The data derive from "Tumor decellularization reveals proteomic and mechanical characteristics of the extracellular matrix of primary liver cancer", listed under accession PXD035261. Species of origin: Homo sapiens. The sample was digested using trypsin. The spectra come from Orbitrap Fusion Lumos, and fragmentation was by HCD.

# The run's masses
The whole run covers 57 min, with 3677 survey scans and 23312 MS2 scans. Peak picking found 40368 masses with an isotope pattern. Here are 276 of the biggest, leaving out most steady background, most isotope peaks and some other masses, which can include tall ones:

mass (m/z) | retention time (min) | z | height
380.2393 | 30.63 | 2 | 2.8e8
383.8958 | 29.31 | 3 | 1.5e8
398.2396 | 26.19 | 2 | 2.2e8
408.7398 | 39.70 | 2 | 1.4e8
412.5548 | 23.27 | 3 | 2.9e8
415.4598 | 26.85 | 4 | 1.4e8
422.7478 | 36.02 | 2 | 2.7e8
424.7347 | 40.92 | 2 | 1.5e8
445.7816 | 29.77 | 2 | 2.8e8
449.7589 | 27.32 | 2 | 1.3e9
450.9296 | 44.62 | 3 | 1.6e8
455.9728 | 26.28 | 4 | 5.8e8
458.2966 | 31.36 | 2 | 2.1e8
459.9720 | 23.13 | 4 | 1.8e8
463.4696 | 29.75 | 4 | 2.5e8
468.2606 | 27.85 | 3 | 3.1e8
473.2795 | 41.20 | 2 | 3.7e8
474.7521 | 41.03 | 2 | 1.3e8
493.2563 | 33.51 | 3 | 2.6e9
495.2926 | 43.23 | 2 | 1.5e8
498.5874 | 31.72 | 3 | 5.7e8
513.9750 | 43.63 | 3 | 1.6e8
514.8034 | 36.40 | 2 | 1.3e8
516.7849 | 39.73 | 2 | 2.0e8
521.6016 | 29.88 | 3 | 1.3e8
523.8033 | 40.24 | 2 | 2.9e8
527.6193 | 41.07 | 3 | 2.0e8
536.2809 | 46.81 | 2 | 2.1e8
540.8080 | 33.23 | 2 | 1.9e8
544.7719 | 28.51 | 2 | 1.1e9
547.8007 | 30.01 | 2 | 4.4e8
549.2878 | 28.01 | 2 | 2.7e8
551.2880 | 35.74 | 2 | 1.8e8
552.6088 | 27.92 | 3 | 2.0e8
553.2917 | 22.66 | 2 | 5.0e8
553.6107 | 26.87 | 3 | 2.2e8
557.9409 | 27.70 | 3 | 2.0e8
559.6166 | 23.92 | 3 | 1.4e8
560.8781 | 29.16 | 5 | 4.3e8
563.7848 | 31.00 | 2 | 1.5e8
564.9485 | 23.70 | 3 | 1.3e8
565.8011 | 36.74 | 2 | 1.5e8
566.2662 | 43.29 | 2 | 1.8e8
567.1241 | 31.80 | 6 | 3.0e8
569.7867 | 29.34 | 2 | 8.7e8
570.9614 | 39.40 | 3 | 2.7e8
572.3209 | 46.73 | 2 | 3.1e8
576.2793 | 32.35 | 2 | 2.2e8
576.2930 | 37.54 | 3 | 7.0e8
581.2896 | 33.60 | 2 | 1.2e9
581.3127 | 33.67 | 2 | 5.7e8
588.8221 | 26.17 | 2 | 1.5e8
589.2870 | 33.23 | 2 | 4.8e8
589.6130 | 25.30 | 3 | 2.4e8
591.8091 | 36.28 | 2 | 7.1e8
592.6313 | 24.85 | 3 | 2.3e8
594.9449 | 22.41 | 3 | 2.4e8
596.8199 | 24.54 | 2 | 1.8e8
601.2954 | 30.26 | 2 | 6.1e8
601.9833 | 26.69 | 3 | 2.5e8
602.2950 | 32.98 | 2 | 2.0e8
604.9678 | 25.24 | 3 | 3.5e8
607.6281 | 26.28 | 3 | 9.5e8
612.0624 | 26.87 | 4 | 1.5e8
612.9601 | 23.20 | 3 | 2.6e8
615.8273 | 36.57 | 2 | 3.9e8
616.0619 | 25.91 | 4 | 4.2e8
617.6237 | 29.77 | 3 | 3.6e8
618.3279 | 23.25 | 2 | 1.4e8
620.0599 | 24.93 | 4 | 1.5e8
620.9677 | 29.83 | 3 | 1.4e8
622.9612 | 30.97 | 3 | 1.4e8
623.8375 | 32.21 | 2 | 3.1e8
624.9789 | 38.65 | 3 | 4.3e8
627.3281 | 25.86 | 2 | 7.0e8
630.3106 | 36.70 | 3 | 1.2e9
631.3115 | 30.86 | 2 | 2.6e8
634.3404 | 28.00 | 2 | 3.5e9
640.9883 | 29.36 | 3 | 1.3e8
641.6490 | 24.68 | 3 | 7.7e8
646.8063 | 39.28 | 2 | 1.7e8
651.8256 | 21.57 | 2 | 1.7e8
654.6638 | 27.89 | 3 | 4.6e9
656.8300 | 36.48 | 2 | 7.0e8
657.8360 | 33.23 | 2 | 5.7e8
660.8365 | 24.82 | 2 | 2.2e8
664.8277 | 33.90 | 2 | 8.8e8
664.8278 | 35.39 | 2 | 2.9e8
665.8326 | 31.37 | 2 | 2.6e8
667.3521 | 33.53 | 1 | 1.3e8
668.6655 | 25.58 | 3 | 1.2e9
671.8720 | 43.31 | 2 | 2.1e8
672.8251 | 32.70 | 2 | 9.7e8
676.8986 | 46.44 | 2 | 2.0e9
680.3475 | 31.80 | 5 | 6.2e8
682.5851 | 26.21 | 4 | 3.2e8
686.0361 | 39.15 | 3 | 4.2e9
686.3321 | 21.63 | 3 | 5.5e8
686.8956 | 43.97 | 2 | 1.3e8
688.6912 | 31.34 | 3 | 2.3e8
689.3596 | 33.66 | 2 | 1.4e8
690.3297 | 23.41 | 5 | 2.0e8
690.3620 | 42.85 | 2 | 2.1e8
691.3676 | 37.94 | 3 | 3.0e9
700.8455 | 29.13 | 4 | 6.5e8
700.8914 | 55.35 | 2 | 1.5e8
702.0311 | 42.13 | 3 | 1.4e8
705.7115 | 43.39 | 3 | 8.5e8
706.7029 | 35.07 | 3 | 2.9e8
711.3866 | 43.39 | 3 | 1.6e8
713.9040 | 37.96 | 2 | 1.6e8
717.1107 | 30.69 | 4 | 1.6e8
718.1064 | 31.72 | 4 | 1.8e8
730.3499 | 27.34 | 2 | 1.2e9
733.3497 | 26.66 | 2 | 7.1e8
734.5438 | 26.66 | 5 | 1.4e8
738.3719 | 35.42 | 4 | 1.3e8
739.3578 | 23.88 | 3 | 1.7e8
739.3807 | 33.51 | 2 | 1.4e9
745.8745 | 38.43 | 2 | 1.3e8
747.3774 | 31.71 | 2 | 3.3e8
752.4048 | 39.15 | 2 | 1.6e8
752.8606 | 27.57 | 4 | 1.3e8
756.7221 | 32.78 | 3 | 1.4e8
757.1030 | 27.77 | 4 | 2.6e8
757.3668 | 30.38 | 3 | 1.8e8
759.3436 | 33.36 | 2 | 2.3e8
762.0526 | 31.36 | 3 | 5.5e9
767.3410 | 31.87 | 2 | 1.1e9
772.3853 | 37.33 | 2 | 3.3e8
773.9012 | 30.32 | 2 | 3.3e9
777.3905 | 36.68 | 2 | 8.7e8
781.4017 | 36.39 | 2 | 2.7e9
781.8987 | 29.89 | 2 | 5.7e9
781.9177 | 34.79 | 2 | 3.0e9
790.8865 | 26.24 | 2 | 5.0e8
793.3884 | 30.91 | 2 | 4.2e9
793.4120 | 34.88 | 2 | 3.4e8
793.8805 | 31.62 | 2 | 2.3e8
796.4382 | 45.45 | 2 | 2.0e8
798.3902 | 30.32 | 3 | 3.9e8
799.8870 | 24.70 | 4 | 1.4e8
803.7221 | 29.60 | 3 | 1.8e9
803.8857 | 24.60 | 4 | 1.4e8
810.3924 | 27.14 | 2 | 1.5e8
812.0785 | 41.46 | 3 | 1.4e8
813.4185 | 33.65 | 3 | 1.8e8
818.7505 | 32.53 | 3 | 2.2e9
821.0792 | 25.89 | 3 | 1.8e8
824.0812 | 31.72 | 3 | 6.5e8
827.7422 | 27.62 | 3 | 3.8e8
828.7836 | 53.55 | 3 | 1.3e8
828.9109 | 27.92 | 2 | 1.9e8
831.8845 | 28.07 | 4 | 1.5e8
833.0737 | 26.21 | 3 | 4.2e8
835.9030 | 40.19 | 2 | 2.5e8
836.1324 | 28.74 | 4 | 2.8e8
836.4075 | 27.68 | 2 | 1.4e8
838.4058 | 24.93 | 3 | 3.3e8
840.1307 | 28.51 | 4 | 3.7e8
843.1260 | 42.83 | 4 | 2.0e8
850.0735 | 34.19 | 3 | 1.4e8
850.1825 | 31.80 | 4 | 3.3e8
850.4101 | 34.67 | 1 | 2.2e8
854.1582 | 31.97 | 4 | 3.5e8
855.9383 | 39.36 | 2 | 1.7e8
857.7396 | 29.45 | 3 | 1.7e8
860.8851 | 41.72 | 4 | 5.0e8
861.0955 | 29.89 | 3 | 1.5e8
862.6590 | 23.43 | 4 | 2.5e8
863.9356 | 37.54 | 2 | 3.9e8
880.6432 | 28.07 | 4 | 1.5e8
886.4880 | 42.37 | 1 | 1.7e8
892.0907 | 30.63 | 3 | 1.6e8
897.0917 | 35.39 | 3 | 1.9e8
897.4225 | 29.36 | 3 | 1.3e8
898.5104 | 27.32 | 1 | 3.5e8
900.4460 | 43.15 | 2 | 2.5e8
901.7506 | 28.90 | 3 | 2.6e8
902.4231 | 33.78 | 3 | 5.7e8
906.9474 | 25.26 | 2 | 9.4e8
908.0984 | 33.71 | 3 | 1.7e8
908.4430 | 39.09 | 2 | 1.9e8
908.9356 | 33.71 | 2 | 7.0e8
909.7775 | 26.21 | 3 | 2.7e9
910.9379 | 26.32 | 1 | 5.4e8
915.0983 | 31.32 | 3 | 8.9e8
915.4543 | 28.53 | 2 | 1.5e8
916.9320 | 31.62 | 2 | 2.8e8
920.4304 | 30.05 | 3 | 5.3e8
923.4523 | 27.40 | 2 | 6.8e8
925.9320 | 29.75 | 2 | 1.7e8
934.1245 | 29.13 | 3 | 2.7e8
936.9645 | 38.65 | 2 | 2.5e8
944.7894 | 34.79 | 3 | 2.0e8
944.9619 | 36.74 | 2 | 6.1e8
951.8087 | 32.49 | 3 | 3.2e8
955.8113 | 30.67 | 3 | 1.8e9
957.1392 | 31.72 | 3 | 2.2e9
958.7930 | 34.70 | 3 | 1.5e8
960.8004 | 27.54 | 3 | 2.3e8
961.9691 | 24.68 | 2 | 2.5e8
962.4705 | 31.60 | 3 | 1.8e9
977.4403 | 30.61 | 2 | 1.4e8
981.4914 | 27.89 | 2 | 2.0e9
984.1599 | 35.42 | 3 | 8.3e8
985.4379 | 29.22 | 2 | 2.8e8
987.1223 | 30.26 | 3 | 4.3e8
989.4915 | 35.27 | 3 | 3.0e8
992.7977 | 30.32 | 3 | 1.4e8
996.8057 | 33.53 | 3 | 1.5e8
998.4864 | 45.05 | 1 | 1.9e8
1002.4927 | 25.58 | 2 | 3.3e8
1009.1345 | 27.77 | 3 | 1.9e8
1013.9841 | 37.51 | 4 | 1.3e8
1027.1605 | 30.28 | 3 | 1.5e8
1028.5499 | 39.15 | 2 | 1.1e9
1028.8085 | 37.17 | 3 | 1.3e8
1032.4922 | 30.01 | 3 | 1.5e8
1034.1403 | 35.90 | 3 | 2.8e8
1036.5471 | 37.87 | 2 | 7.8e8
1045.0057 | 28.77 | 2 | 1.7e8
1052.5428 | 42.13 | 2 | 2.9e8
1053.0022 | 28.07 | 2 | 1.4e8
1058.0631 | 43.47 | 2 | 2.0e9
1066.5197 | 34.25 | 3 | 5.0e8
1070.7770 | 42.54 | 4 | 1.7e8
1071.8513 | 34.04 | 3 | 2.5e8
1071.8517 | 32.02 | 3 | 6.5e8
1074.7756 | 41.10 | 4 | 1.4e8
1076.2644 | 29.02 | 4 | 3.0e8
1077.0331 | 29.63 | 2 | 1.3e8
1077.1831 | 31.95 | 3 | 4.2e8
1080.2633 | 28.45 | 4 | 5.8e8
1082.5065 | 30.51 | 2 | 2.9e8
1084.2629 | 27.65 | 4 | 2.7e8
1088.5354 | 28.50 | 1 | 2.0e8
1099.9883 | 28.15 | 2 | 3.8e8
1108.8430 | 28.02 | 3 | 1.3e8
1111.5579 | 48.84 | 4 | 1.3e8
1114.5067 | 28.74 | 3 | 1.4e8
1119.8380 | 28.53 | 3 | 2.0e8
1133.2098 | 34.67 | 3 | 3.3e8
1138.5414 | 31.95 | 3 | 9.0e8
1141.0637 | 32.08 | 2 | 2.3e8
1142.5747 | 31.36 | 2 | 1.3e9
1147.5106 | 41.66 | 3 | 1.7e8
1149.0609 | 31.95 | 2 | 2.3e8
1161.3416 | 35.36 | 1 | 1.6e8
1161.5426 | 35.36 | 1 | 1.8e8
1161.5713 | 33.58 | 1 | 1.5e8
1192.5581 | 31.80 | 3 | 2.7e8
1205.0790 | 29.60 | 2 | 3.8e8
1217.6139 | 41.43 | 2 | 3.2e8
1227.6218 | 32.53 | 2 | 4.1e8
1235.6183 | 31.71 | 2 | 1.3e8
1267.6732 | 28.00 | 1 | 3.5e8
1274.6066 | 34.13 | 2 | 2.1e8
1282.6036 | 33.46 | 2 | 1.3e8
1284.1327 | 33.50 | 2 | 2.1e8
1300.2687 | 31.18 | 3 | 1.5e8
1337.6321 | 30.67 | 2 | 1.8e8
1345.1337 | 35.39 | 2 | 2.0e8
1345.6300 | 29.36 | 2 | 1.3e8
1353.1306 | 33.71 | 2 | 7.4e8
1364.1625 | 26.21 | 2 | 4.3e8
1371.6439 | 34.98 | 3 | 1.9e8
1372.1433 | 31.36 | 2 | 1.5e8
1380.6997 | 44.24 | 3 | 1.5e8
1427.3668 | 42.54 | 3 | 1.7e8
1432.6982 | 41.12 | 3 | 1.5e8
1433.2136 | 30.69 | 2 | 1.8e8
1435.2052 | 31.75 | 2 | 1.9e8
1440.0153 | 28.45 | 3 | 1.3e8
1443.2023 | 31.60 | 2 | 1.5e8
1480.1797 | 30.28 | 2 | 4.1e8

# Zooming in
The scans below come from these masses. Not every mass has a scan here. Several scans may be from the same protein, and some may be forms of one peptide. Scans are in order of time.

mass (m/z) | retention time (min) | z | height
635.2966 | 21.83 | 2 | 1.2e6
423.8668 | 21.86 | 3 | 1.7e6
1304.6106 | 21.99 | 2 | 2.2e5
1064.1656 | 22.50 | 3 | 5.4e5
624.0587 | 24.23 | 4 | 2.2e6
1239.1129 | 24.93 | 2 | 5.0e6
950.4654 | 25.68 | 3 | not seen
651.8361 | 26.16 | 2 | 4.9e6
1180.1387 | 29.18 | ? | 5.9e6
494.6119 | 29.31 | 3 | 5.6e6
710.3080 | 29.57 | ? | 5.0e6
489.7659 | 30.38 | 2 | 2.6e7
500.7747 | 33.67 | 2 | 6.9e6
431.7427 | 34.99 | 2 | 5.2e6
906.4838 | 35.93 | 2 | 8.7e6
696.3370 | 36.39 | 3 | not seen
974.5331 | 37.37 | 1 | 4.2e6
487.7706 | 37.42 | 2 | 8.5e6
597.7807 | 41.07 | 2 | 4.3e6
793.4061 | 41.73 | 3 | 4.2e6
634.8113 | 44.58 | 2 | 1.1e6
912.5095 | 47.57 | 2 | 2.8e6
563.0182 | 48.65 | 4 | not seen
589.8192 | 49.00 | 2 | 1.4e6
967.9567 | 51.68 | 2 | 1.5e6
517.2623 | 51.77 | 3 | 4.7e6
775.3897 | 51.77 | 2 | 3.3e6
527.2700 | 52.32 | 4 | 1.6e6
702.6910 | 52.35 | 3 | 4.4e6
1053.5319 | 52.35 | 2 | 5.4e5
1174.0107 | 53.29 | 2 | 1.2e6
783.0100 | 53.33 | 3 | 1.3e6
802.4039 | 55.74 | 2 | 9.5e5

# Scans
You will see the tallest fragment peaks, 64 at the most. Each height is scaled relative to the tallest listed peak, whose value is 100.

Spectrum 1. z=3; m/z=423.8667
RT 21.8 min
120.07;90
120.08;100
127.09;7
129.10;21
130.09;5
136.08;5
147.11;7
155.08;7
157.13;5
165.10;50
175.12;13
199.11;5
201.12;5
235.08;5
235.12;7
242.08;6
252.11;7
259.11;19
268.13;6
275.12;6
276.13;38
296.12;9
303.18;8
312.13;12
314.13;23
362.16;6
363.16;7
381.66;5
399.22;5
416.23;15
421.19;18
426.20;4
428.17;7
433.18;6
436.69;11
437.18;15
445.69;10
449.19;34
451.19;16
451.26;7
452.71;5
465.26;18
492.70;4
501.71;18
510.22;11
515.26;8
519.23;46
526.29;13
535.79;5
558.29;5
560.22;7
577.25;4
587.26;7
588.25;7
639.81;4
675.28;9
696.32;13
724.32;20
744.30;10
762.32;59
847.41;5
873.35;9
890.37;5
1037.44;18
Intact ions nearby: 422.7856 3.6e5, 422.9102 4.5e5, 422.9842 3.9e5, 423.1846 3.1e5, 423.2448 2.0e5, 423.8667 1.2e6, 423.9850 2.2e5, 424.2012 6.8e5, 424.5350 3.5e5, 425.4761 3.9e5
Suggested sequence: FQSSHHPTDIT
Confidence: very high
Source protein: Endoplasmin (HSP90B1, P14625)
Annotation: 120.08 [imm. F], 120.07 [y1], 519.23 [b9++], 276.13 [b2], 449.19 [internal-SSHH], 314.13 [internal-PTD], 724.32 [b6], 259.11 [b2-NH3], 1037.44 [b9], 451.19 [internal-HPTD], 696.32 [a6], 312.13 [internal-SSH], 510.22 [b9-H2O++], 296.12 [internal-PTD-H2O], 363.16 [b3], 587.26 [b5], 362.16 [internal-SHH], 452.71 [b8-H2O++]

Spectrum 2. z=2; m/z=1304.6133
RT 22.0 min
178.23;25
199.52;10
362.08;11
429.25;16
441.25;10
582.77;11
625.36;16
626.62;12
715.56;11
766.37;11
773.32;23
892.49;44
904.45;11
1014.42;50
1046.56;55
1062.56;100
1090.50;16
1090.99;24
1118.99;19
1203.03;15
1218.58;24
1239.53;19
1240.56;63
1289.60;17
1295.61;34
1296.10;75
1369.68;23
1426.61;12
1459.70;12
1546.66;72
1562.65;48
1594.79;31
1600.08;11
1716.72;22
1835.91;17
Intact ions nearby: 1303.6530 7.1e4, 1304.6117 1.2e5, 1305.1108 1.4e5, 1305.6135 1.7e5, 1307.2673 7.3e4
Suggested sequence: GDRGENGSP[+15.9949]GAPGAP[+15.9949]GHP[+15.9949]GPP[+15.9949]GPVGPAGK
Confidence: very low
Source protein: Collagen alpha-1(III) chain (COL3A1, P02461), if the peptide is right
Annotation: 1062.56 [y12], 1296.10 [prec-NH3++], 1546.66 [b17], 1014.42 [b11], 892.49 [y10], 1295.61 [prec-H2O++], 1594.79 [y18], 1218.58 [y27++], 1090.99 [b24++ isotope], 773.32 [b8], 1369.68 [y15], 1716.72 [b19], 1239.53 [b14], 1118.99 [b25++], 1835.91 [y21], 625.36 [y7], 429.25 [y5], 1090.50 [b24++], 1203.03 [b27++]

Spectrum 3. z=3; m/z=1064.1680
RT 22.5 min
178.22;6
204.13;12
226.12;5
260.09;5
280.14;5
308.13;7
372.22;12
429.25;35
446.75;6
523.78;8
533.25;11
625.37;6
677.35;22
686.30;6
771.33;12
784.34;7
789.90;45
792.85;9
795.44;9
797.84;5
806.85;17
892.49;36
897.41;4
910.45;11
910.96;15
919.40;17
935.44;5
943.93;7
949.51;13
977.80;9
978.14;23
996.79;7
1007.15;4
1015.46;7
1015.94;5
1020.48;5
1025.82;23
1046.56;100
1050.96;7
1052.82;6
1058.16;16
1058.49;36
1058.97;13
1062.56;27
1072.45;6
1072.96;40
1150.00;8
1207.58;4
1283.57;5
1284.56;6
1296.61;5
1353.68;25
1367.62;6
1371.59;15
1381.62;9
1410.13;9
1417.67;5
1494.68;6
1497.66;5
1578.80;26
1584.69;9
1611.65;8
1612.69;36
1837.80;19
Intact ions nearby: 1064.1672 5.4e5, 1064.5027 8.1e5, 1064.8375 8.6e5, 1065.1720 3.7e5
Suggested sequence: DGSPGGKGDRGENGSP[+15.9949]GAPGAP[+15.9949]GHPGPP[+15.9949]GPVGPAGK
Confidence: low
Source protein: Collagen alpha-1(III) chain (COL3A1, P02461), if the peptide is right
Annotation: 1046.56 [y12], 789.90 [y18++], 1072.96 [b24++], 1612.69 [b18], 1058.49 [prec-NH3+++], 892.49 [y10], 429.25 [y5], 1578.80 [y18], 1353.68 [y15], 1025.82 [y35+++], 677.35 [y15++], 1837.80 [b21], 919.40 [b21++], 806.85 [b18++], 1058.16 [prec-H2O+++], 1371.59 [b15], 910.96 [y21++ isotope], 949.51 [y11], 771.33 [b9], 204.13 [y2], 372.22 [y4], 533.25 [internal-PGAP[+15.9949]GH], 910.45 [y21++], 1381.62 [b31++], 1410.13 [b32++], 795.44 [y9], 1584.69 [a18], 523.78 [y12++], 1150.00 [b26++], 308.13 [internal-P[+15.9949]GH], 1284.56 [b14], 625.37 [y7], 686.30 [b15++], 446.75 [y10++], 1283.57 [b29++], 226.12 [internal-GAP], 1417.67 [y32++], 260.09 [b3], 797.84 [b18-H2O++], 1296.61 [y29++]

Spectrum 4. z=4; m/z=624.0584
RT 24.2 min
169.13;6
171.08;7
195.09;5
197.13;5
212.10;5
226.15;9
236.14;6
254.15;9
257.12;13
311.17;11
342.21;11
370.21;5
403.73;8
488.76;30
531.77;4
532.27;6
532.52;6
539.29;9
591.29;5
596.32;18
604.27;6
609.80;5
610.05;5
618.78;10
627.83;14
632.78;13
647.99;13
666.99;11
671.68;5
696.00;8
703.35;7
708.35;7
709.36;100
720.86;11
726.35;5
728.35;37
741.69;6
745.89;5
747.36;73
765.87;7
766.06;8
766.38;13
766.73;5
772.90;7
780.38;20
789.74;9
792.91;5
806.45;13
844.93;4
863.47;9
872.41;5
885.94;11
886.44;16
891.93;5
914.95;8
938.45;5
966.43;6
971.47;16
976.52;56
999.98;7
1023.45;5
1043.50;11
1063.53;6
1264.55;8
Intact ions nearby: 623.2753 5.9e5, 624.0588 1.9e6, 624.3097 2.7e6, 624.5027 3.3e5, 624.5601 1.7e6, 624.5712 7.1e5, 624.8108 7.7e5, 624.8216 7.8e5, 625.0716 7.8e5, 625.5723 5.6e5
Suggested sequence: GPVGPSGP[+15.9949]P[+15.9949]GKDGTSGHP[+15.9949]GPIGPP[+15.9949]GPR
Confidence: moderate
Source protein: Collagen alpha-1(III) chain (COL3A1, P02461), if the peptide is right
Annotation: 747.36 [y24+++], 976.52 [y10], 728.35 [y23+++], 488.76 [y10++], 780.38 [y25+++], 596.32 [y6], 971.47 [y20++], 647.99 [y20+++], 806.45 [y8], 311.17 [b4], 666.99 [y21+++], 1043.50 [y22++], 254.15 [b3], 539.29 [y5], 863.47 [y9], 226.15 [a3], 403.73 [y8++], 696.00 [y22+++], 914.95 [y19++], 765.87 [y16++], 999.98 [y21++], 708.35 [y15++], 171.08 [internal-GP[+15.9949]], 236.14 [b3-H2O], 169.13 [internal-PV-CO], 195.09 [internal-GH], 197.13 [internal-PV], 610.05 [y26++++ isotope], 609.80 [y26++++]

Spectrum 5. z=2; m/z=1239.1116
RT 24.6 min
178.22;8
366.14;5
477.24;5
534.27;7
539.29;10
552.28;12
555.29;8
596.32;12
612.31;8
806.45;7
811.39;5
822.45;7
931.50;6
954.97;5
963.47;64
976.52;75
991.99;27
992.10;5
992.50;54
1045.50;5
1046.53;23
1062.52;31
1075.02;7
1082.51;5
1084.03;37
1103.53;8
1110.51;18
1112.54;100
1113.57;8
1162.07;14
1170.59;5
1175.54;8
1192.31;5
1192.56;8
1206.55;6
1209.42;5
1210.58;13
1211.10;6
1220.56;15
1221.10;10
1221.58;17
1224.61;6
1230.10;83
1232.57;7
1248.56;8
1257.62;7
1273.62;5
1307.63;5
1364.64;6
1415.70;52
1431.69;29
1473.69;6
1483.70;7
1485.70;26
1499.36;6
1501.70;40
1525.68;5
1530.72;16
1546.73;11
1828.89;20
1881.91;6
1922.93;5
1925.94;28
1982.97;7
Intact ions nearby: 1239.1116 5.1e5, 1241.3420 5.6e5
Suggested sequence: GPVGPSGPP[+15.9949]GKDGTSGHP[+15.9949]GPIGPP[+15.9949]GPR
Confidence: low
Source protein: Collagen alpha-1(III) chain (COL3A1, P02461), if the peptide is right
Annotation: 1112.54 [y24++], 1230.10 [prec-H2O++], 976.52 [y10], 963.47 [y20++], 1415.70 [y15], 1501.70 [b17], 1084.03 [y23++], 1062.52 [b12], 1925.94 [y20], 991.99 [y21++], 1828.89 [y19], 1530.72 [y16], 1162.07 [y25++], 596.32 [y6], 552.28 [b7], 539.29 [y5], 1113.57 [y11], 1103.53 [b25++], 534.27 [b7-H2O], 1257.62 [y13], 1982.97 [y21], 1075.02 [b24++], 1483.70 [b17-H2O], 806.45 [y8], 1881.91 [b21], 1364.64 [b16], 1307.63 [b15], 477.24 [b6-H2O], 954.97 [y20-NH3++], 1045.50 [b12-NH3], 1170.59 [y12]

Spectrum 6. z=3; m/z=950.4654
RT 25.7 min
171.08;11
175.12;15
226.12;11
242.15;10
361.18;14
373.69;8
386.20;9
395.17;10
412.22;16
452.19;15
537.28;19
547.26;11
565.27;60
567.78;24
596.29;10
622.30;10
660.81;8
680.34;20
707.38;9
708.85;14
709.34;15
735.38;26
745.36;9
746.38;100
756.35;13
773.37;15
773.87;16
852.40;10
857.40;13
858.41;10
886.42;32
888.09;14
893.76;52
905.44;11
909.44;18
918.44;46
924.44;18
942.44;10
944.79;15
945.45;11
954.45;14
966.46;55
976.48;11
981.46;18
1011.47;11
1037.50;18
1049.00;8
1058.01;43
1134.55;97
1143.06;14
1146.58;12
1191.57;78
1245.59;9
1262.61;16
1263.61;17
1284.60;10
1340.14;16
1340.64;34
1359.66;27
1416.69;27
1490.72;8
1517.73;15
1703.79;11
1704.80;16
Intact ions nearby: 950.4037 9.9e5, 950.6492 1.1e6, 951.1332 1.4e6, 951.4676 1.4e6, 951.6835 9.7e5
Suggested sequence: GIP[+15.9949]GSHGLP[+15.9949]GP[+15.9949]KGETGPAGP[+15.9949]AGYP[+15.9949]GAKGER
Confidence: very low
Source protein: Collagen alpha-1(X) chain (COL10A1, Q03692), if the peptide is right
Annotation: 1134.55 [y11], 1191.57 [y12], 565.27 [b6], 893.76 [y28+++], 1058.01 [y22++], 1340.64 [y28++ isotope], 1416.69 [y15], 1359.66 [y14], 735.38 [b8], 567.78 [y11++], 680.34 [y14++], 537.28 [a6], 1263.61 [y13 isotope], 1340.14 [y28++], 412.22 [internal-P[+15.9949]GP[+15.9949]K], 1262.61 [y13], 1704.80 [y18 isotope], 175.12 [y1], 452.19 [internal-P[+15.9949]GSHG], 1517.73 [y16], 709.34 [y15++ isotope], 944.79 [prec-NH3+++], 361.18 [y3], 1143.06 [y24++], 708.85 [y15++], 1146.58 [b12], 1703.79 [y18], 547.26 [b6-H2O], 905.44 [b10], 226.12 [internal-GPA], 171.08 [internal-P[+15.9949]G], 395.17 [internal-P[+15.9949]GSH], 852.40 [y18++], 596.29 [y12++], 858.41 [b19++], 242.15 [internal-P[+15.9949]K], 622.30 [b7], 1245.59 [y13-NH3], 386.20 [internal-AKGE], 707.38 [a8], 1490.72 [b16], 1049.00 [y22-H2O++]

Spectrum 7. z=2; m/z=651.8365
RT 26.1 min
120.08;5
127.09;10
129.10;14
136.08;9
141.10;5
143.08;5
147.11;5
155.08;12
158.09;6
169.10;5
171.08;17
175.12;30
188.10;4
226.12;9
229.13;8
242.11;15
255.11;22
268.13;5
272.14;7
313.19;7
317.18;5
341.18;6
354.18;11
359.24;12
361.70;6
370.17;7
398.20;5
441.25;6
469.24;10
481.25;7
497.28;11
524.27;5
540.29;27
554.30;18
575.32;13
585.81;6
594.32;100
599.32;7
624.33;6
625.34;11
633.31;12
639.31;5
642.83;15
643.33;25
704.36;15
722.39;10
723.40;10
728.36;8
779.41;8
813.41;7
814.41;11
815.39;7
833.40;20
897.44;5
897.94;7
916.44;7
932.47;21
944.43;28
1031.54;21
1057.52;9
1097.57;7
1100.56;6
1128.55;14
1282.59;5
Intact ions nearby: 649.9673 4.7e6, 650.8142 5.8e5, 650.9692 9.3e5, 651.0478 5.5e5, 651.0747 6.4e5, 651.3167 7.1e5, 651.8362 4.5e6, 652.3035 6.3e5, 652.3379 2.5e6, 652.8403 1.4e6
Suggested sequence: DRVVEESELAR
Confidence: very high
Source protein: Complement component C9 (C9, P02748)
Annotation: 594.32 [y10++], 175.12 [y1], 944.43 [b8], 643.33 [prec-NH3++], 255.11 [b2-NH3], 932.47 [y8], 1031.54 [y9], 833.40 [y7], 642.83 [prec-H2O++], 704.36 [y6], 1128.55 [b10], 575.32 [y5], 359.24 [y3], 354.18 [b3-NH3], 1057.52 [b9], 728.36 [b6], 229.13 [y2-NH3], 916.44 [a8], 599.32 [b5], 815.39 [b7], 272.14 [b2], 1100.56 [a10], 158.09 [y1-NH3], 585.81 [y10-NH3++]

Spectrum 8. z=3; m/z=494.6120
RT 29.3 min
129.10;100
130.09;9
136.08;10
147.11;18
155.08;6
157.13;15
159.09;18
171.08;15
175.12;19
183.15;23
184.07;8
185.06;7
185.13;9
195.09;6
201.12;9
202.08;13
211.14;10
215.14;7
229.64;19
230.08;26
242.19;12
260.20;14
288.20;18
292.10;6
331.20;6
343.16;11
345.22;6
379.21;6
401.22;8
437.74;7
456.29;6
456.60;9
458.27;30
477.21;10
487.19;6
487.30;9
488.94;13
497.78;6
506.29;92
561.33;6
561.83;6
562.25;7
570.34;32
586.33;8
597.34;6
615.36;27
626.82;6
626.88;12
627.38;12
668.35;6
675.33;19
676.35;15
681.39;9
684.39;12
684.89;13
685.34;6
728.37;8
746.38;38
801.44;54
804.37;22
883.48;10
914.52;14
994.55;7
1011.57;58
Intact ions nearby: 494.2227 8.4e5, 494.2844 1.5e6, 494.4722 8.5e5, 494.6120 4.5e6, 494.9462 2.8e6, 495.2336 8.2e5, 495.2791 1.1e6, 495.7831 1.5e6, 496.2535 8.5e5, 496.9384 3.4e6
Suggested sequence: NDIKPIWQRPSK
Confidence: very high
Source protein: Endoplasmin (HSP90B1, P14625)
Annotation: 129.10 [y1-H2O], 506.29 [y8++], 1011.57 [y8], 801.44 [y6], 570.34 [y9++], 615.36 [y5], 230.08 [b2], 183.15 [internal-PI-CO], 159.09 [imm. W], 147.11 [y1], 914.52 [y7], 684.89 [y11++ isotope], 202.08 [a2], 488.94 [prec-NH3+++], 684.39 [y11++], 242.19 [internal-IK], 627.38 [y10++ isotope], 626.88 [y10++], 343.16 [b3], 211.14 [internal-PI], 130.09 [y1-NH3], 487.30 [y4], 681.39 [b6], 456.60 [y11+++], 401.22 [y6++], 994.55 [y8-NH3], 497.78 [y8-NH3++], 331.20 [y3], 561.83 [y9-NH3++], 561.33 [y9-H2O++], 597.34 [y5-H2O]

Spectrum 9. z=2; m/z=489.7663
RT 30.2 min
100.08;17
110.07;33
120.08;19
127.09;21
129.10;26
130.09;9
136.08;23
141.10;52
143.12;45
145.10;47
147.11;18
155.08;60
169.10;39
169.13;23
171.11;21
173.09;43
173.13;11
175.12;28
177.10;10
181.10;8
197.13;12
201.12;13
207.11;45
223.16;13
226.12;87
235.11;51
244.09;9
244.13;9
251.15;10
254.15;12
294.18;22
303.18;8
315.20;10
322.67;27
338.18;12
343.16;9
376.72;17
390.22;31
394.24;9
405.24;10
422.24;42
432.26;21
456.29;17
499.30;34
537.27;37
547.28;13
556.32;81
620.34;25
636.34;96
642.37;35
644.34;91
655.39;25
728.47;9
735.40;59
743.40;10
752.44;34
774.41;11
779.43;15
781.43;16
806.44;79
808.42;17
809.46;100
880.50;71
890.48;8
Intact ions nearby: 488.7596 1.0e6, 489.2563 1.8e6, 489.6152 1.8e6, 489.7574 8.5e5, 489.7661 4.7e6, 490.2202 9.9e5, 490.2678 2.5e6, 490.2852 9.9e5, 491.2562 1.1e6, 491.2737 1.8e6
Suggested sequence: ATAVVDGAFK
Confidence: very high
Source protein: Peroxiredoxin-2 (PRDX2, P32119)
Annotation: 636.34 [y6], 226.12 [b3-H2O], 806.44 [y8], 155.08 [b2-H2O], 735.40 [y7], 145.10 [a2], 173.09 [b2], 422.24 [y4], 537.27 [y5], 129.10 [y1-H2O], 294.18 [y2], 120.08 [imm. F], 147.11 [y1], 244.13 [b3], 343.16 [internal-VDGA], 244.09 [internal-DGA], 130.09 [y1-NH3]

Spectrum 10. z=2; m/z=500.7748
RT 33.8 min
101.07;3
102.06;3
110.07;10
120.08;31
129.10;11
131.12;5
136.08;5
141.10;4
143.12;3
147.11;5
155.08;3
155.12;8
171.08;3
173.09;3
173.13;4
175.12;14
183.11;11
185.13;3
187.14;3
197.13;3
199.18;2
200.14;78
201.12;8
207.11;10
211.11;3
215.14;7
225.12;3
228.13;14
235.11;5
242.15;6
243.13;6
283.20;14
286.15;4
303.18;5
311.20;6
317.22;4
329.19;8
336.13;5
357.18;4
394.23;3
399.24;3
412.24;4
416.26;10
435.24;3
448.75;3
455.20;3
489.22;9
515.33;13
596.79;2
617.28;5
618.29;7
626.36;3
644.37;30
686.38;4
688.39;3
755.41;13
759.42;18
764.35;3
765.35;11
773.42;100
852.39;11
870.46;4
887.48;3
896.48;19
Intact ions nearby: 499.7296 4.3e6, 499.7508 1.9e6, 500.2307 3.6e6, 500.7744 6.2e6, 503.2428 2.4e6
Suggested sequence: NIEEVLQR
Confidence: very high
Source protein: Vesicle-trafficking protein SEC22b (SEC22B, O75396)
Annotation: 773.42 [y6], 200.14 [a2], 644.37 [y5], 175.12 [y1], 228.13 [b2], 515.33 [y4], 755.41 [y6-H2O], 416.26 [y3], 215.14 [internal-IE-CO], 242.15 [internal-LQ], 243.13 [internal-IE], 303.18 [y2], 357.18 [b3], 286.15 [y2-NH3], 102.06 [imm. E], 101.07 [imm. Q], 626.36 [y5-H2O], 211.11 [b2-NH3], 399.24 [y3-NH3], 225.12 [internal-IE-H2O], 435.24 [y7-NH3++]

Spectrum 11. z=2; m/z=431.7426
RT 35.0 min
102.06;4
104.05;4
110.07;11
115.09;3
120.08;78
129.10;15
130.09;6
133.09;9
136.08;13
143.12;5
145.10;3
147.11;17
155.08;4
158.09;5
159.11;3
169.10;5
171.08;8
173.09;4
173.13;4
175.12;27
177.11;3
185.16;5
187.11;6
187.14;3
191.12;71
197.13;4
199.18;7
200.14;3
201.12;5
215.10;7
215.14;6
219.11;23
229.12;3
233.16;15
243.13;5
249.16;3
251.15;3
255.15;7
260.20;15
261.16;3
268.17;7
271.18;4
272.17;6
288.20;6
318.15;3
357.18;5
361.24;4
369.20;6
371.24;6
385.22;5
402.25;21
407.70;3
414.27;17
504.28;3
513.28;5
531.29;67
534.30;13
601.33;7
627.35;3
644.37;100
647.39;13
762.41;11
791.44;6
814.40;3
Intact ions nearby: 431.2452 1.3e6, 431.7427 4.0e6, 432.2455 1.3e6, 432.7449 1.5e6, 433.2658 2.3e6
Suggested sequence: AFIENLR
Confidence: very high
Source protein: Unconventional myosin-Ic (MYO1C, O00159)
Annotation: 644.37 [y5], 120.08 [imm. F], 191.12 [a2], 531.29 [y4], 175.12 [y1], 219.11 [b2], 402.25 [y3], 233.16 [internal-FI-CO], 215.14 [internal-IE-CO], 791.44 [y6], 288.20 [y2], 513.28 [y4-H2O], 243.13 [internal-IE], 357.18 [internal-IEN], 158.09 [y1-NH3], 385.22 [y3-NH3], 271.18 [y2-NH3], 102.06 [imm. E], 261.16 [internal-FI], 627.35 [y5-NH3]

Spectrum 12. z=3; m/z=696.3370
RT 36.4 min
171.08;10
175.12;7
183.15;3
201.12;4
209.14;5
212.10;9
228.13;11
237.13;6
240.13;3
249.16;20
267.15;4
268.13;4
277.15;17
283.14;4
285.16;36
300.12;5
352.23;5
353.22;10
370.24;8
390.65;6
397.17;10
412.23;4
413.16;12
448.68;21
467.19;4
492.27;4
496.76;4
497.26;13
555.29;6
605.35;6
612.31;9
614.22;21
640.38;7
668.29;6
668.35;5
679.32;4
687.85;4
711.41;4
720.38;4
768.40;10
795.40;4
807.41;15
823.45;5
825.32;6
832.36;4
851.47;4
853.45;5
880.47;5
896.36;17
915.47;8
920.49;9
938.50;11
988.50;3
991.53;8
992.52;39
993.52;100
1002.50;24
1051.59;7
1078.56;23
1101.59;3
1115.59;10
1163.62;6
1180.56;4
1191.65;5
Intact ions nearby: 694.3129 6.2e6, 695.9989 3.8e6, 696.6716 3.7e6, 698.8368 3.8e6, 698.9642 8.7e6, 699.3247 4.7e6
Suggested sequence: HVDDM[+15.9949]PNALSALSDLHAHK
Confidence: very high
Source protein: Hemoglobin subunit alpha (HBA1, P69905) (or a close relative)
Annotation: 1078.56 [y10], 448.68 [b8++], 614.22 [b5], 896.36 [b8], 807.41 [y7], 413.16 [b7++], 920.49 [y8], 991.53 [y9], 237.13 [b2], 825.32 [b7], 605.35 [y5], 209.14 [a2], 1191.65 [y11], 492.27 [y4], 832.36 [b8-CH4SO], 467.19 [b4], 267.15 [y2-NH3], 283.14 [internal-PNA], 720.38 [y6]

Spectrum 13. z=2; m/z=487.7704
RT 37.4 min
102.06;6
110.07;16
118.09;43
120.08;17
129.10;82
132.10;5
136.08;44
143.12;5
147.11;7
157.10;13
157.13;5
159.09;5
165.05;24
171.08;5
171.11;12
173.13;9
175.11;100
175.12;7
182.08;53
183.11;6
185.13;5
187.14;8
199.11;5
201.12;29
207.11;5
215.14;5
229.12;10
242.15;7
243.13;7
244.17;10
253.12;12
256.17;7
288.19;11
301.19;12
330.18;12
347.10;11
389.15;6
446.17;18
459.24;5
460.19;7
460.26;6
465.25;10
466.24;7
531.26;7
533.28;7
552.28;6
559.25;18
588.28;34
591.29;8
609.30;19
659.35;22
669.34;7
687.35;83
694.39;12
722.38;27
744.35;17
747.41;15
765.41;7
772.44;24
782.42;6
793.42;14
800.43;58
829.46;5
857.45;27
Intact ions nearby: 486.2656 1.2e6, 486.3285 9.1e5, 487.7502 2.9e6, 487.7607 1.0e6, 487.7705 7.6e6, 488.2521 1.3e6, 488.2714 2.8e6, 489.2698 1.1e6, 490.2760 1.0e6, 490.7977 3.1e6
Suggested sequence: KLGC[+57.0215]EVLGV
Confidence: very high
Source protein: Peroxiredoxin-2 (PRDX2, P32119)
Annotation: 175.11 [y2], 687.35 [b6], 800.43 [b7], 118.09 [y1], 588.28 [b5], 857.45 [b8], 772.44 [a7], 659.35 [a6], 446.17 [internal-GC[+57.0215]EV], 157.10 [y2-H2O], 288.19 [y3], 347.10 [internal-GC[+57.0215]E], 460.19 [internal-LGC[+57.0215]E], 669.34 [b6-H2O], 389.15 [internal-C[+57.0215]EV], 102.06 [imm. E], 782.42 [b7-H2O], 829.46 [a8], 459.24 [b4]

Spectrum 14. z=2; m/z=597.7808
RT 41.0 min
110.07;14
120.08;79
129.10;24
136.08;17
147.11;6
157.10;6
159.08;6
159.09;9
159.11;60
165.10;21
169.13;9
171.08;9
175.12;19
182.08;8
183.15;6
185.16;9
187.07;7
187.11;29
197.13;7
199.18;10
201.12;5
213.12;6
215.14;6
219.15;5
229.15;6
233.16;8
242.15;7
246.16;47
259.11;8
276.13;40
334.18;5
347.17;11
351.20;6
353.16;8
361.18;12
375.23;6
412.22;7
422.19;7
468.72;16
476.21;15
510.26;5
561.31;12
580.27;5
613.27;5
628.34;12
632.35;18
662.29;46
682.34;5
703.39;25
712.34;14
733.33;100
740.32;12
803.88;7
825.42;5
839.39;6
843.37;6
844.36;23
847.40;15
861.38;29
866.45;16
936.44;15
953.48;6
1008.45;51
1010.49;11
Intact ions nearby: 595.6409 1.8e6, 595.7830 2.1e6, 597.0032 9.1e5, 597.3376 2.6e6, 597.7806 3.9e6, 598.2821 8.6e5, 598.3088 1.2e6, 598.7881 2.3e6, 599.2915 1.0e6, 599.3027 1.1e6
Suggested sequence: SVFQAWDDAR
Confidence: very high
Source protein: ATP-dependent RNA helicase A (DHX9, Q08211)
Annotation: 733.33 [y6], 120.08 [imm. F], 159.11 [a2], 1008.45 [y8], 246.16 [y2], 662.29 [y5], 276.13 [internal-FQ], 861.38 [y7], 187.11 [b2], 844.36 [y7-NH3], 175.12 [y1], 476.21 [y4], 361.18 [y3], 347.17 [internal-FQA], 159.09 [imm. W], 187.07 [internal-DA], 422.19 [y7-H2O++], 843.37 [y7-H2O], 159.08 [internal-DA-CO], 334.18 [b3]

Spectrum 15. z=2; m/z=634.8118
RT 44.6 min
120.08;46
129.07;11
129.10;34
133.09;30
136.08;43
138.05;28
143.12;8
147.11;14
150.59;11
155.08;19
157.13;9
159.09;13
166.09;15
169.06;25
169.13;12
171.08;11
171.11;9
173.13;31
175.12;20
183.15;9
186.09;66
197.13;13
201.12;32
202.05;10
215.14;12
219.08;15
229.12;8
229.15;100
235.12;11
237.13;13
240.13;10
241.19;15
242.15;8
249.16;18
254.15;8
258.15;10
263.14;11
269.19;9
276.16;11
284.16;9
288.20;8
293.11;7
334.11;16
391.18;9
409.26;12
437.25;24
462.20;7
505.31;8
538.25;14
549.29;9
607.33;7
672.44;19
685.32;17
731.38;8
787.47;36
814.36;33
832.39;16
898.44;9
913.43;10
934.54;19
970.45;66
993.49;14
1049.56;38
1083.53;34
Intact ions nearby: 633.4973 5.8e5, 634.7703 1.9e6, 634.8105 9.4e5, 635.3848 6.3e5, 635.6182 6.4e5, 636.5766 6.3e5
Suggested sequence: GQLGVEFFDEK
Confidence: very high
Source protein: Serine/threonine-protein phosphatase 2A 65 kDa regulatory subunit A alpha isoform (PPP2R1A, P30153) (or a close relative)
Annotation: 186.09 [b2], 970.45 [y8], 120.08 [imm. F], 1083.53 [y9], 129.10 [y1-H2O], 814.36 [y6], 169.06 [b2-NH3], 437.25 [b5-H2O], 685.32 [y5], 538.25 [y4], 147.11 [y1], 276.16 [y2], 913.43 [y7], 258.15 [y2-H2O], 391.18 [y3], 731.38 [b7]

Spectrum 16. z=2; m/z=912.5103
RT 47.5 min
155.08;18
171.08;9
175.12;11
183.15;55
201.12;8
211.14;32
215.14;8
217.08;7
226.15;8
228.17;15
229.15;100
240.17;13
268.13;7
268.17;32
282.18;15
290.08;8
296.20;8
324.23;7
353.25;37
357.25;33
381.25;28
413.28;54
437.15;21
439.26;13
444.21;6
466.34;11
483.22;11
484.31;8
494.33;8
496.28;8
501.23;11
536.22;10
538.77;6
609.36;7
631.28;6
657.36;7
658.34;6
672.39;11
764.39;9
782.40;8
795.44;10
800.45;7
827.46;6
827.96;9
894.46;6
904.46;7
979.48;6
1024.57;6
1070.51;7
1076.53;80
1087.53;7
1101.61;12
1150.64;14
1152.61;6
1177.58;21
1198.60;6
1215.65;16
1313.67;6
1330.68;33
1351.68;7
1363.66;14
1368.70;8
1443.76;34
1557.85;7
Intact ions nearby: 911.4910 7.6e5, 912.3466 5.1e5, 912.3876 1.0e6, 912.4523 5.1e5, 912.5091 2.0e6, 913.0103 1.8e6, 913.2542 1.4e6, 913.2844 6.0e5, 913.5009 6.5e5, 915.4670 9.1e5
Suggested sequence: IGPILDNSTLQSEVKPI
Confidence: very high
Source protein: Serine/threonine-protein phosphatase 2A 65 kDa regulatory subunit A alpha isoform (PPP2R1A, P30153)
Annotation: 229.15 [y2], 353.25 [a4], 1443.76 [y13], 1330.68 [y12], 357.25 [y3], 211.14 [y2-H2O], 268.17 [b3], 381.25 [b4], 1215.65 [y11], 439.26 [internal-PILD], 240.17 [a3], 1101.61 [y10], 466.34 [a5], 672.39 [y6], 827.96 [y15++ isotope], 494.33 [b5], 1368.70 [b13], 609.36 [b6], 324.23 [internal-PIL], 1351.68 [b13-NH3], 800.45 [y7], 1024.57 [b10], 1313.67 [y12-NH3], 444.21 [internal-QSEV], 1152.61 [b11], 827.46 [y15++], 894.46 [b9-NH3]

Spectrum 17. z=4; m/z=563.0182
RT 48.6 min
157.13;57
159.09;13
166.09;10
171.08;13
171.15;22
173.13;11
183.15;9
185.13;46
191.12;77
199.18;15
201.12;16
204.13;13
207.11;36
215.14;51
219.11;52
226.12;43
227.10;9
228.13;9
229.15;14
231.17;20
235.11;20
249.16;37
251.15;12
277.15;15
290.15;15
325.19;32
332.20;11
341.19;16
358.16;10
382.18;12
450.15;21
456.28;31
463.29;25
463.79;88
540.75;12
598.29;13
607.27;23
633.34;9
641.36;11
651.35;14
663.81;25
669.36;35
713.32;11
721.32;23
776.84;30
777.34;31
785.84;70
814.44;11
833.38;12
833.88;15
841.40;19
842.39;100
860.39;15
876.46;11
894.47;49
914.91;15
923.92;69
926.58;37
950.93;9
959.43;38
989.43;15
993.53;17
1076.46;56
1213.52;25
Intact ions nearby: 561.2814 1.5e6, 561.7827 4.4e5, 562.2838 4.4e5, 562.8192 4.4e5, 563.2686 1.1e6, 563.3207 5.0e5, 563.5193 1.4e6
Suggested sequence: LAFAYLEDLHSEFDEQHGK
Confidence: very high
Source protein: Vesicle-trafficking protein SEC22b (SEC22B, O75396)
Annotation: 842.39 [y14++], 191.12 [internal-AF-CO], 785.84 [y13++], 923.92 [y15++], 157.13 [a2], 1076.46 [y9], 219.11 [internal-AF], 185.13 [b2], 959.43 [y16++], 249.16 [internal-YL-CO], 207.11 [internal-AY-CO], 777.34 [y13-H2O++ isotope], 776.84 [y13-H2O++], 1213.52 [y10], 663.81 [y11++], 721.32 [y12++], 607.27 [y10++], 235.11 [internal-AY], 341.19 [y3], 914.91 [y15-H2O++], 989.43 [y8], 277.15 [internal-YL], 860.39 [y7], 290.15 [internal-AFA], 833.88 [y14-NH3++], 204.13 [y2], 598.29 [y5], 833.38 [y14-H2O++], 382.18 [internal-FAY], 251.15 [internal-LH], 332.20 [b3], 713.32 [y6], 358.16 [internal-LED], 950.93 [y16-NH3++]

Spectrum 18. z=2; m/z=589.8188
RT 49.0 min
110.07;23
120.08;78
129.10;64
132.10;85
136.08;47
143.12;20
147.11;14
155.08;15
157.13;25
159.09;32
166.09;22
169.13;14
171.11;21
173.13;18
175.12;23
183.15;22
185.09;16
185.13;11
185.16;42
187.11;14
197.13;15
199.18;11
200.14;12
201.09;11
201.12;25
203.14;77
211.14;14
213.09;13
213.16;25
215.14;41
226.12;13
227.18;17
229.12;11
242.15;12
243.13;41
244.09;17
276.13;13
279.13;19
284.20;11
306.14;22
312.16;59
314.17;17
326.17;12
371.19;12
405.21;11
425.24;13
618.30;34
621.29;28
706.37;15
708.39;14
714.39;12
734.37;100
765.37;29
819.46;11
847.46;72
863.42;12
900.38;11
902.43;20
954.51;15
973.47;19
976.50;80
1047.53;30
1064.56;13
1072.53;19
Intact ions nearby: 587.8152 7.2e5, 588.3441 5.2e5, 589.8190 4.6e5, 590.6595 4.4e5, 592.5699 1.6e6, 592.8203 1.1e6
Suggested sequence: KFESEILEAI
Confidence: very high
Source protein: ATP-dependent RNA helicase A (DHX9, Q08211)
Annotation: 734.37 [b6], 132.10 [y1], 976.50 [b8], 120.08 [imm. F], 203.14 [y2], 847.46 [b7], 1047.53 [b9], 621.29 [b5], 314.17 [y3-H2O], 706.37 [a6], 819.46 [a7], 405.21 [b3], 185.13 [y2-H2O]

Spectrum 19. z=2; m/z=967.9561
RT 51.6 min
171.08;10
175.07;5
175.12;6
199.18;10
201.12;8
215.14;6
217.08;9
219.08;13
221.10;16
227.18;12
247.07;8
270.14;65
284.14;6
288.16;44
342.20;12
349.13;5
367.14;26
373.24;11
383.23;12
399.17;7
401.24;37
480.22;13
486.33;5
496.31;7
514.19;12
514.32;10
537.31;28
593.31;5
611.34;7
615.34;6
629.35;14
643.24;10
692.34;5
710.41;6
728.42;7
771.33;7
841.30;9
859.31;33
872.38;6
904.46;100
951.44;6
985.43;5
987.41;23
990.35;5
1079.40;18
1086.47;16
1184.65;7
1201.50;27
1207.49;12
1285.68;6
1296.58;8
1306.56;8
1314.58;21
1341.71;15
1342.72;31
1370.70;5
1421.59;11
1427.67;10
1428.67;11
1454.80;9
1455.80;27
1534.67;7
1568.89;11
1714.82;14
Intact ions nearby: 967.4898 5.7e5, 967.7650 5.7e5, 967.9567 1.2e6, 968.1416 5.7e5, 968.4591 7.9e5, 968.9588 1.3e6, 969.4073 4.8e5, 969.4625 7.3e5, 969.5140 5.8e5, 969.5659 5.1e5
Suggested sequence: SSILLDVKPWDDETDMA
Confidence: very high
Source protein: Elongation factor 1-delta (EEF1D, P29692) (or a close relative)
Annotation: 270.14 [b3-H2O], 288.16 [b3], 401.24 [b4], 1079.40 [y9], 221.10 [y2], 629.35 [b6], 1714.82 [b15], 1207.49 [y10], 342.20 [internal-LLD], 514.19 [internal-PWDD], 383.23 [b4-H2O], 1421.59 [y12], 373.24 [a4], 643.24 [internal-PWDDE], 514.32 [b5], 1306.56 [y11], 399.17 [internal-PWD], 1534.67 [y13], 728.42 [b7], 496.31 [b5-H2O], 611.34 [b6-H2O], 710.41 [b7-H2O], 175.07 [b2], 486.33 [a5]

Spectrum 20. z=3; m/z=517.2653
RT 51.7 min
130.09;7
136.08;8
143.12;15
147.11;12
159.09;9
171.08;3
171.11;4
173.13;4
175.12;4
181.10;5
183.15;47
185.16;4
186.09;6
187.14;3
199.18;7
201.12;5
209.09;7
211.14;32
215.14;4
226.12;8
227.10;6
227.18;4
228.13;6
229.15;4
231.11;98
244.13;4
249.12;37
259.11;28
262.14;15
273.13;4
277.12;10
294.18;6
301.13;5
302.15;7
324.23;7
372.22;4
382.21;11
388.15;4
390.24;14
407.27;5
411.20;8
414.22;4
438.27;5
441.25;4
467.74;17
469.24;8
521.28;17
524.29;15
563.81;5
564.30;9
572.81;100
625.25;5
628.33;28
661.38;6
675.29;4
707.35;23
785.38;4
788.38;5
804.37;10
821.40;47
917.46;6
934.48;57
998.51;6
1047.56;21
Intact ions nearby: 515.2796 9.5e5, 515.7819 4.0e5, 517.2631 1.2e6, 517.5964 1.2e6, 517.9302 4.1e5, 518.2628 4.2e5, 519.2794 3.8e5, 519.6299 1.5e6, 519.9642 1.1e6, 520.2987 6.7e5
Suggested sequence: EFEPLLNWMKDK
Confidence: high
Source protein: Endoplasmin (HSP90B1, P14625)
Annotation: 572.81 [y9++], 934.48 [y7], 821.40 [y6], 183.15 [internal-PL-CO], 249.12 [a2], 211.14 [internal-PL], 259.11 [b2-H2O], 628.33 [y10-H2O++], 707.35 [y5], 1047.56 [y8], 521.28 [y4], 467.74 [y7++], 524.29 [y8++], 262.14 [y2], 390.24 [y3], 147.11 [y1], 382.21 [y9+++], 277.12 [b2], 804.37 [y6-NH3], 159.09 [imm. W], 564.30 [y9-NH3++], 411.20 [y6++], 209.09 [internal-EP-H2O], 324.23 [internal-PLL], 130.09 [y1-NH3], 199.18 [internal-LL-CO], 227.10 [internal-EP], 917.46 [y7-NH3], 228.13 [internal-LN], 438.27 [internal-PLLN], 563.81 [y9-H2O++], 301.13 [internal-NW], 388.15 [b3-H2O], 227.18 [internal-LL], 414.22 [internal-LNW], 244.13 [y2-H2O], 372.22 [y3-H2O], 273.13 [internal-NW-CO]

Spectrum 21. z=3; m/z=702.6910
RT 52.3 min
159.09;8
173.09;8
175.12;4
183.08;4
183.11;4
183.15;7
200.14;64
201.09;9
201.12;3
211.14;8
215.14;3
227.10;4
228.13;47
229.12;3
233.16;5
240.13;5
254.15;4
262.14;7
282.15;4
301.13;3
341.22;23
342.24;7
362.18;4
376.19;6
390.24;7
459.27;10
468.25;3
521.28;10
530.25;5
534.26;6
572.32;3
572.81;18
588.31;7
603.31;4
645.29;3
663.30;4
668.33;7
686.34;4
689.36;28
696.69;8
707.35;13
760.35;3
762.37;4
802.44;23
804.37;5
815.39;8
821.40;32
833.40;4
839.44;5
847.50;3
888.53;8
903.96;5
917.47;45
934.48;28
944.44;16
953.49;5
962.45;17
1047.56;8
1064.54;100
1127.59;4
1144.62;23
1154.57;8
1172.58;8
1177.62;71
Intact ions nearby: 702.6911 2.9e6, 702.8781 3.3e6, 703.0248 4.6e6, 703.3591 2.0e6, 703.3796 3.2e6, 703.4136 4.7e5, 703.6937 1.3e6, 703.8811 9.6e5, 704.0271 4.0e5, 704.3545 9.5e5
Against scan 20, the neutral mass is about 556.28 Da heavier. Shared peaks include that scan's y2, y3, y4, y5, y6, y7, y8 and y9++. Shifted by that mass: that scan's b2 to 833.40 (b7 here).
Suggested sequence: EAVEKEFEPLLNWMKDK
Confidence: very high
Source protein: Endoplasmin (HSP90B1, P14625)
Annotation: 200.14 [internal-LN-CO], 228.13 [internal-LN], 821.40 [y6], 934.48 [y7], 341.22 [internal-LLN], 1144.62 [y9], 572.81 [y9++], 962.45 [b8], 944.44 [b8-H2O], 707.35 [y5], 521.28 [y4], 201.09 [b2], 696.69 [prec-H2O+++], 159.09 [imm. W], 1172.58 [b10], 211.14 [internal-PL], 1047.56 [y8], 815.39 [b7-H2O], 173.09 [a2], 1154.57 [b10-H2O], 390.24 [y3], 668.33 [b6-H2O], 183.15 [internal-PL-CO], 262.14 [y2], 534.26 [internal-EKEF], 839.44 [y13++], 953.49 [y15++], 530.25 [b9++], 804.37 [y6-NH3], 903.96 [y14++], 833.40 [b7], 282.15 [b3-H2O], 183.08 [b2-H2O], 686.34 [b6], 227.10 [internal-EP], 1127.59 [y9-NH3], 201.12 [internal-VE-CO], 229.12 [internal-VE], 301.13 [internal-NW]

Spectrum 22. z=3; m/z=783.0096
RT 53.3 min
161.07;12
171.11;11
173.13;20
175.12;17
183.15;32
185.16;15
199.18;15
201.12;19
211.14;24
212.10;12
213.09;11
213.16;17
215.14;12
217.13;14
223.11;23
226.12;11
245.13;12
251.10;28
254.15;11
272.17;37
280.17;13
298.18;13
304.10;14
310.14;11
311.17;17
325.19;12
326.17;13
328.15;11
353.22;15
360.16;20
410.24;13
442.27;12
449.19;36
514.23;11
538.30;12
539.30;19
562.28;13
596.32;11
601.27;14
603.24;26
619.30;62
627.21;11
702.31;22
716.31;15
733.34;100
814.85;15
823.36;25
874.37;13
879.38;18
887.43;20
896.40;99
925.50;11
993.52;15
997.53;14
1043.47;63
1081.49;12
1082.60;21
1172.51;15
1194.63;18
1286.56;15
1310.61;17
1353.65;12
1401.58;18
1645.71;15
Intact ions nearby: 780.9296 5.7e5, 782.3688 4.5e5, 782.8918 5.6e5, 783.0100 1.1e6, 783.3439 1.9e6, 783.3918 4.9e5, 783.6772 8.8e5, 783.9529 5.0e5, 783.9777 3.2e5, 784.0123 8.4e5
Suggested sequence: GMDPLSTPFDNEFYNGLC[+57.0215]NR
Confidence: very high
Source protein: Complement component C9 (C9, P02748)
Annotation: 733.34 [y6], 896.40 [y7], 1043.47 [y8], 619.30 [y5], 449.19 [y3], 183.15 [internal-PL-CO], 603.24 [internal-PFDNE], 823.36 [y13++], 211.14 [internal-PL], 702.31 [b7], 173.13 [internal-LS-CO], 360.16 [internal-PFD], 201.12 [internal-LS], 879.38 [y7-NH3], 1401.58 [y11], 175.12 [y1], 1286.56 [y10], 1645.71 [y13], 814.85 [y13-NH3++], 1172.51 [y9], 716.31 [y6-NH3], 217.13 [internal-PF-CO], 304.10 [b3], 601.27 [b6], 280.17 [internal-PLS-H2O], 326.17 [internal-DPL], 562.28 [y4], 298.18 [internal-PLS], 245.13 [internal-PF], 161.07 [a2], 171.11 [internal-GL], 213.09 [internal-DP], 514.23 [b5]

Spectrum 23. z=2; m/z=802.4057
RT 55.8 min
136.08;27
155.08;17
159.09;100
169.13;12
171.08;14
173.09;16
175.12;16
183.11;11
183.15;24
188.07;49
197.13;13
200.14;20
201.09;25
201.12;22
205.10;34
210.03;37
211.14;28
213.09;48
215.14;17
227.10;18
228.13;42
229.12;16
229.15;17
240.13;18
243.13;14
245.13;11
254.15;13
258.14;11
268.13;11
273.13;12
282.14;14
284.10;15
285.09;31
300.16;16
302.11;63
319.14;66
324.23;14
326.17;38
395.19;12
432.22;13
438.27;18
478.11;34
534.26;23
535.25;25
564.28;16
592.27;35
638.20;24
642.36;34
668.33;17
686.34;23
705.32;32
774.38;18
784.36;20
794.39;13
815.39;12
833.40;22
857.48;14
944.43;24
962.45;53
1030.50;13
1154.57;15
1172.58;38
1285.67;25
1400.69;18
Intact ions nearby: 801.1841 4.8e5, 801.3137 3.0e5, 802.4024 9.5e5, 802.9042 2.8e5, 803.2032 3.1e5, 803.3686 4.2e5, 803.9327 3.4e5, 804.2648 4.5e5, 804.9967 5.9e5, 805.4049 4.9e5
Against scan 21, the neutral mass is about 502.25 Da lighter. Shared peaks include that scan's b2, b6, b7, b8 and b10. Moved by the same mass: scan 21's y5 to 205.10 (y1 here), y6 to 319.14 (y2 here), y7 to 432.22 (y3 here), y9 to 642.36 (y5 here).
Suggested sequence: EAVEKEFEPLLNW
Confidence: very high
Source protein: Endoplasmin (HSP90B1, P14625)
Annotation: 159.09 [imm. W], 319.14 [y2], 302.11 [y2-NH3], 962.45 [b8], 1172.58 [b10], 205.10 [y1], 642.36 [y5], 1285.67 [b11], 201.09 [b2], 944.43 [b8-H2O], 686.34 [b6], 534.26 [internal-EKEF], 833.40 [b7], 438.27 [internal-PLLN], 668.33 [b6-H2O], 173.09 [a2], 300.16 [b3], 1154.57 [b10-H2O], 282.14 [b3-H2O], 324.23 [internal-PLL], 432.22 [y3], 815.39 [b7-H2O]

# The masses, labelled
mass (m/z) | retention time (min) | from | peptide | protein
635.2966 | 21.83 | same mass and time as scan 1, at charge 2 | FQSSHHPTDIT | HSP90B1
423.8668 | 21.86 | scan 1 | FQSSHHPTDIT | HSP90B1
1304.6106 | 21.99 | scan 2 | GDRGENGSP[+15.9949]GAPGAP[+15.9949]GHP[+15.9949]GPP[+15.9949]GPVGPAGK (only a guess) | COL3A1, if the peptide is right
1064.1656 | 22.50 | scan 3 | DGSPGGKGDRGENGSP[+15.9949]GAPGAP[+15.9949]GHPGPP[+15.9949]GPVGPAGK (only a guess) | COL3A1, if the peptide is right
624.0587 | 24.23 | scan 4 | GPVGPSGP[+15.9949]P[+15.9949]GKDGTSGHP[+15.9949]GPIGPP[+15.9949]GPR (uncertain) | COL3A1, if the peptide is right
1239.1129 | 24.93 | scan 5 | GPVGPSGPP[+15.9949]GKDGTSGHP[+15.9949]GPIGPP[+15.9949]GPR (uncertain) | COL3A1, if the peptide is right
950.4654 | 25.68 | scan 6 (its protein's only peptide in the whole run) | GIP[+15.9949]GSHGLP[+15.9949]GP[+15.9949]KGETGPAGP[+15.9949]AGYP[+15.9949]GAKGER (only a guess) | COL10A1, if the peptide is right (rests on one peptide)
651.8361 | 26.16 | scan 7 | DRVVEESELAR | C9
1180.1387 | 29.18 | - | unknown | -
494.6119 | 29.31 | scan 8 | NDIKPIWQRPSK | HSP90B1
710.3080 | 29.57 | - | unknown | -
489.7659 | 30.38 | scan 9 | ATAVVDGAFK | PRDX2
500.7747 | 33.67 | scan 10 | NIEEVLQR | SEC22B
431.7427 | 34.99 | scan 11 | AFIENLR | MYO1C
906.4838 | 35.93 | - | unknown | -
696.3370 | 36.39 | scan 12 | HVDDM[+15.9949]PNALSALSDLHAHK | HBA1 (or a close relative)
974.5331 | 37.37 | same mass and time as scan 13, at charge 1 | KLGC[+57.0215]EVLGV | PRDX2
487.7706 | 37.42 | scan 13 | KLGC[+57.0215]EVLGV | PRDX2
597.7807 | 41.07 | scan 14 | SVFQAWDDAR | DHX9
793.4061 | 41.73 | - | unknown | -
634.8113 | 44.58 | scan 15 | GQLGVEFFDEK | PPP2R1A (or a close relative)
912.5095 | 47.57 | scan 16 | IGPILDNSTLQSEVKPI | PPP2R1A
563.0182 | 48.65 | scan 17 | LAFAYLEDLHSEFDEQHGK | SEC22B
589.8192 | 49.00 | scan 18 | KFESEILEAI | DHX9
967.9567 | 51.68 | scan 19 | SSILLDVKPWDDETDMA | EEF1D (or a close relative)
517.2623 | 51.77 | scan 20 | EFEPLLNWMKDK | HSP90B1
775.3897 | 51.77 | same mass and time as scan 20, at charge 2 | EFEPLLNWMKDK | HSP90B1
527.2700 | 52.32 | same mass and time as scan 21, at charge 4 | EAVEKEFEPLLNWMKDK | HSP90B1
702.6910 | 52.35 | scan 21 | EAVEKEFEPLLNWMKDK | HSP90B1
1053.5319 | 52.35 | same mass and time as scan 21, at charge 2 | EAVEKEFEPLLNWMKDK | HSP90B1
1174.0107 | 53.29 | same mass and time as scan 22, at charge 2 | GMDPLSTPFDNEFYNGLC[+57.0215]NR | C9
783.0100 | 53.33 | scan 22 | GMDPLSTPFDNEFYNGLC[+57.0215]NR | C9
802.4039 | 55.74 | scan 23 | EAVEKEFEPLLNW | HSP90B1

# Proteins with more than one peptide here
- Scans 1, 8, 20, 21 and 23: 5 peptides of Endoplasmin (HSP90B1, P14625). These scans cover residues 337-348, 512-522 and 609-625 of its 803 residues.
- Scans 7 and 22: 2 peptides of Complement component C9 (C9, P02748). These scans cover residues 144-154 and 164-183 of its 559 residues.
- Scans 9 and 13: 2 peptides of Peroxiredoxin-2 (PRDX2, P32119). These scans cover residues 17-26 and 67-75 of its 198 residues.
- Scans 10 and 17: 2 peptides of Vesicle-trafficking protein SEC22b (SEC22B, O75396). These scans cover residues 83-101 and 152-159 of its 215 residues.
- Scans 14 and 18: 2 peptides of ATP-dependent RNA helicase A (DHX9, Q08211). These scans cover residues 392-401 and 920-929 of its 1270 residues.
- Scans 15 and 16: 2 peptides of Serine/threonine-protein phosphatase 2A 65 kDa regulatory subunit A alpha isoform (PPP2R1A, P30153). These scans cover residues 432-442 and 547-563 of its 589 residues. 1 of the peptides could also come from a close relative.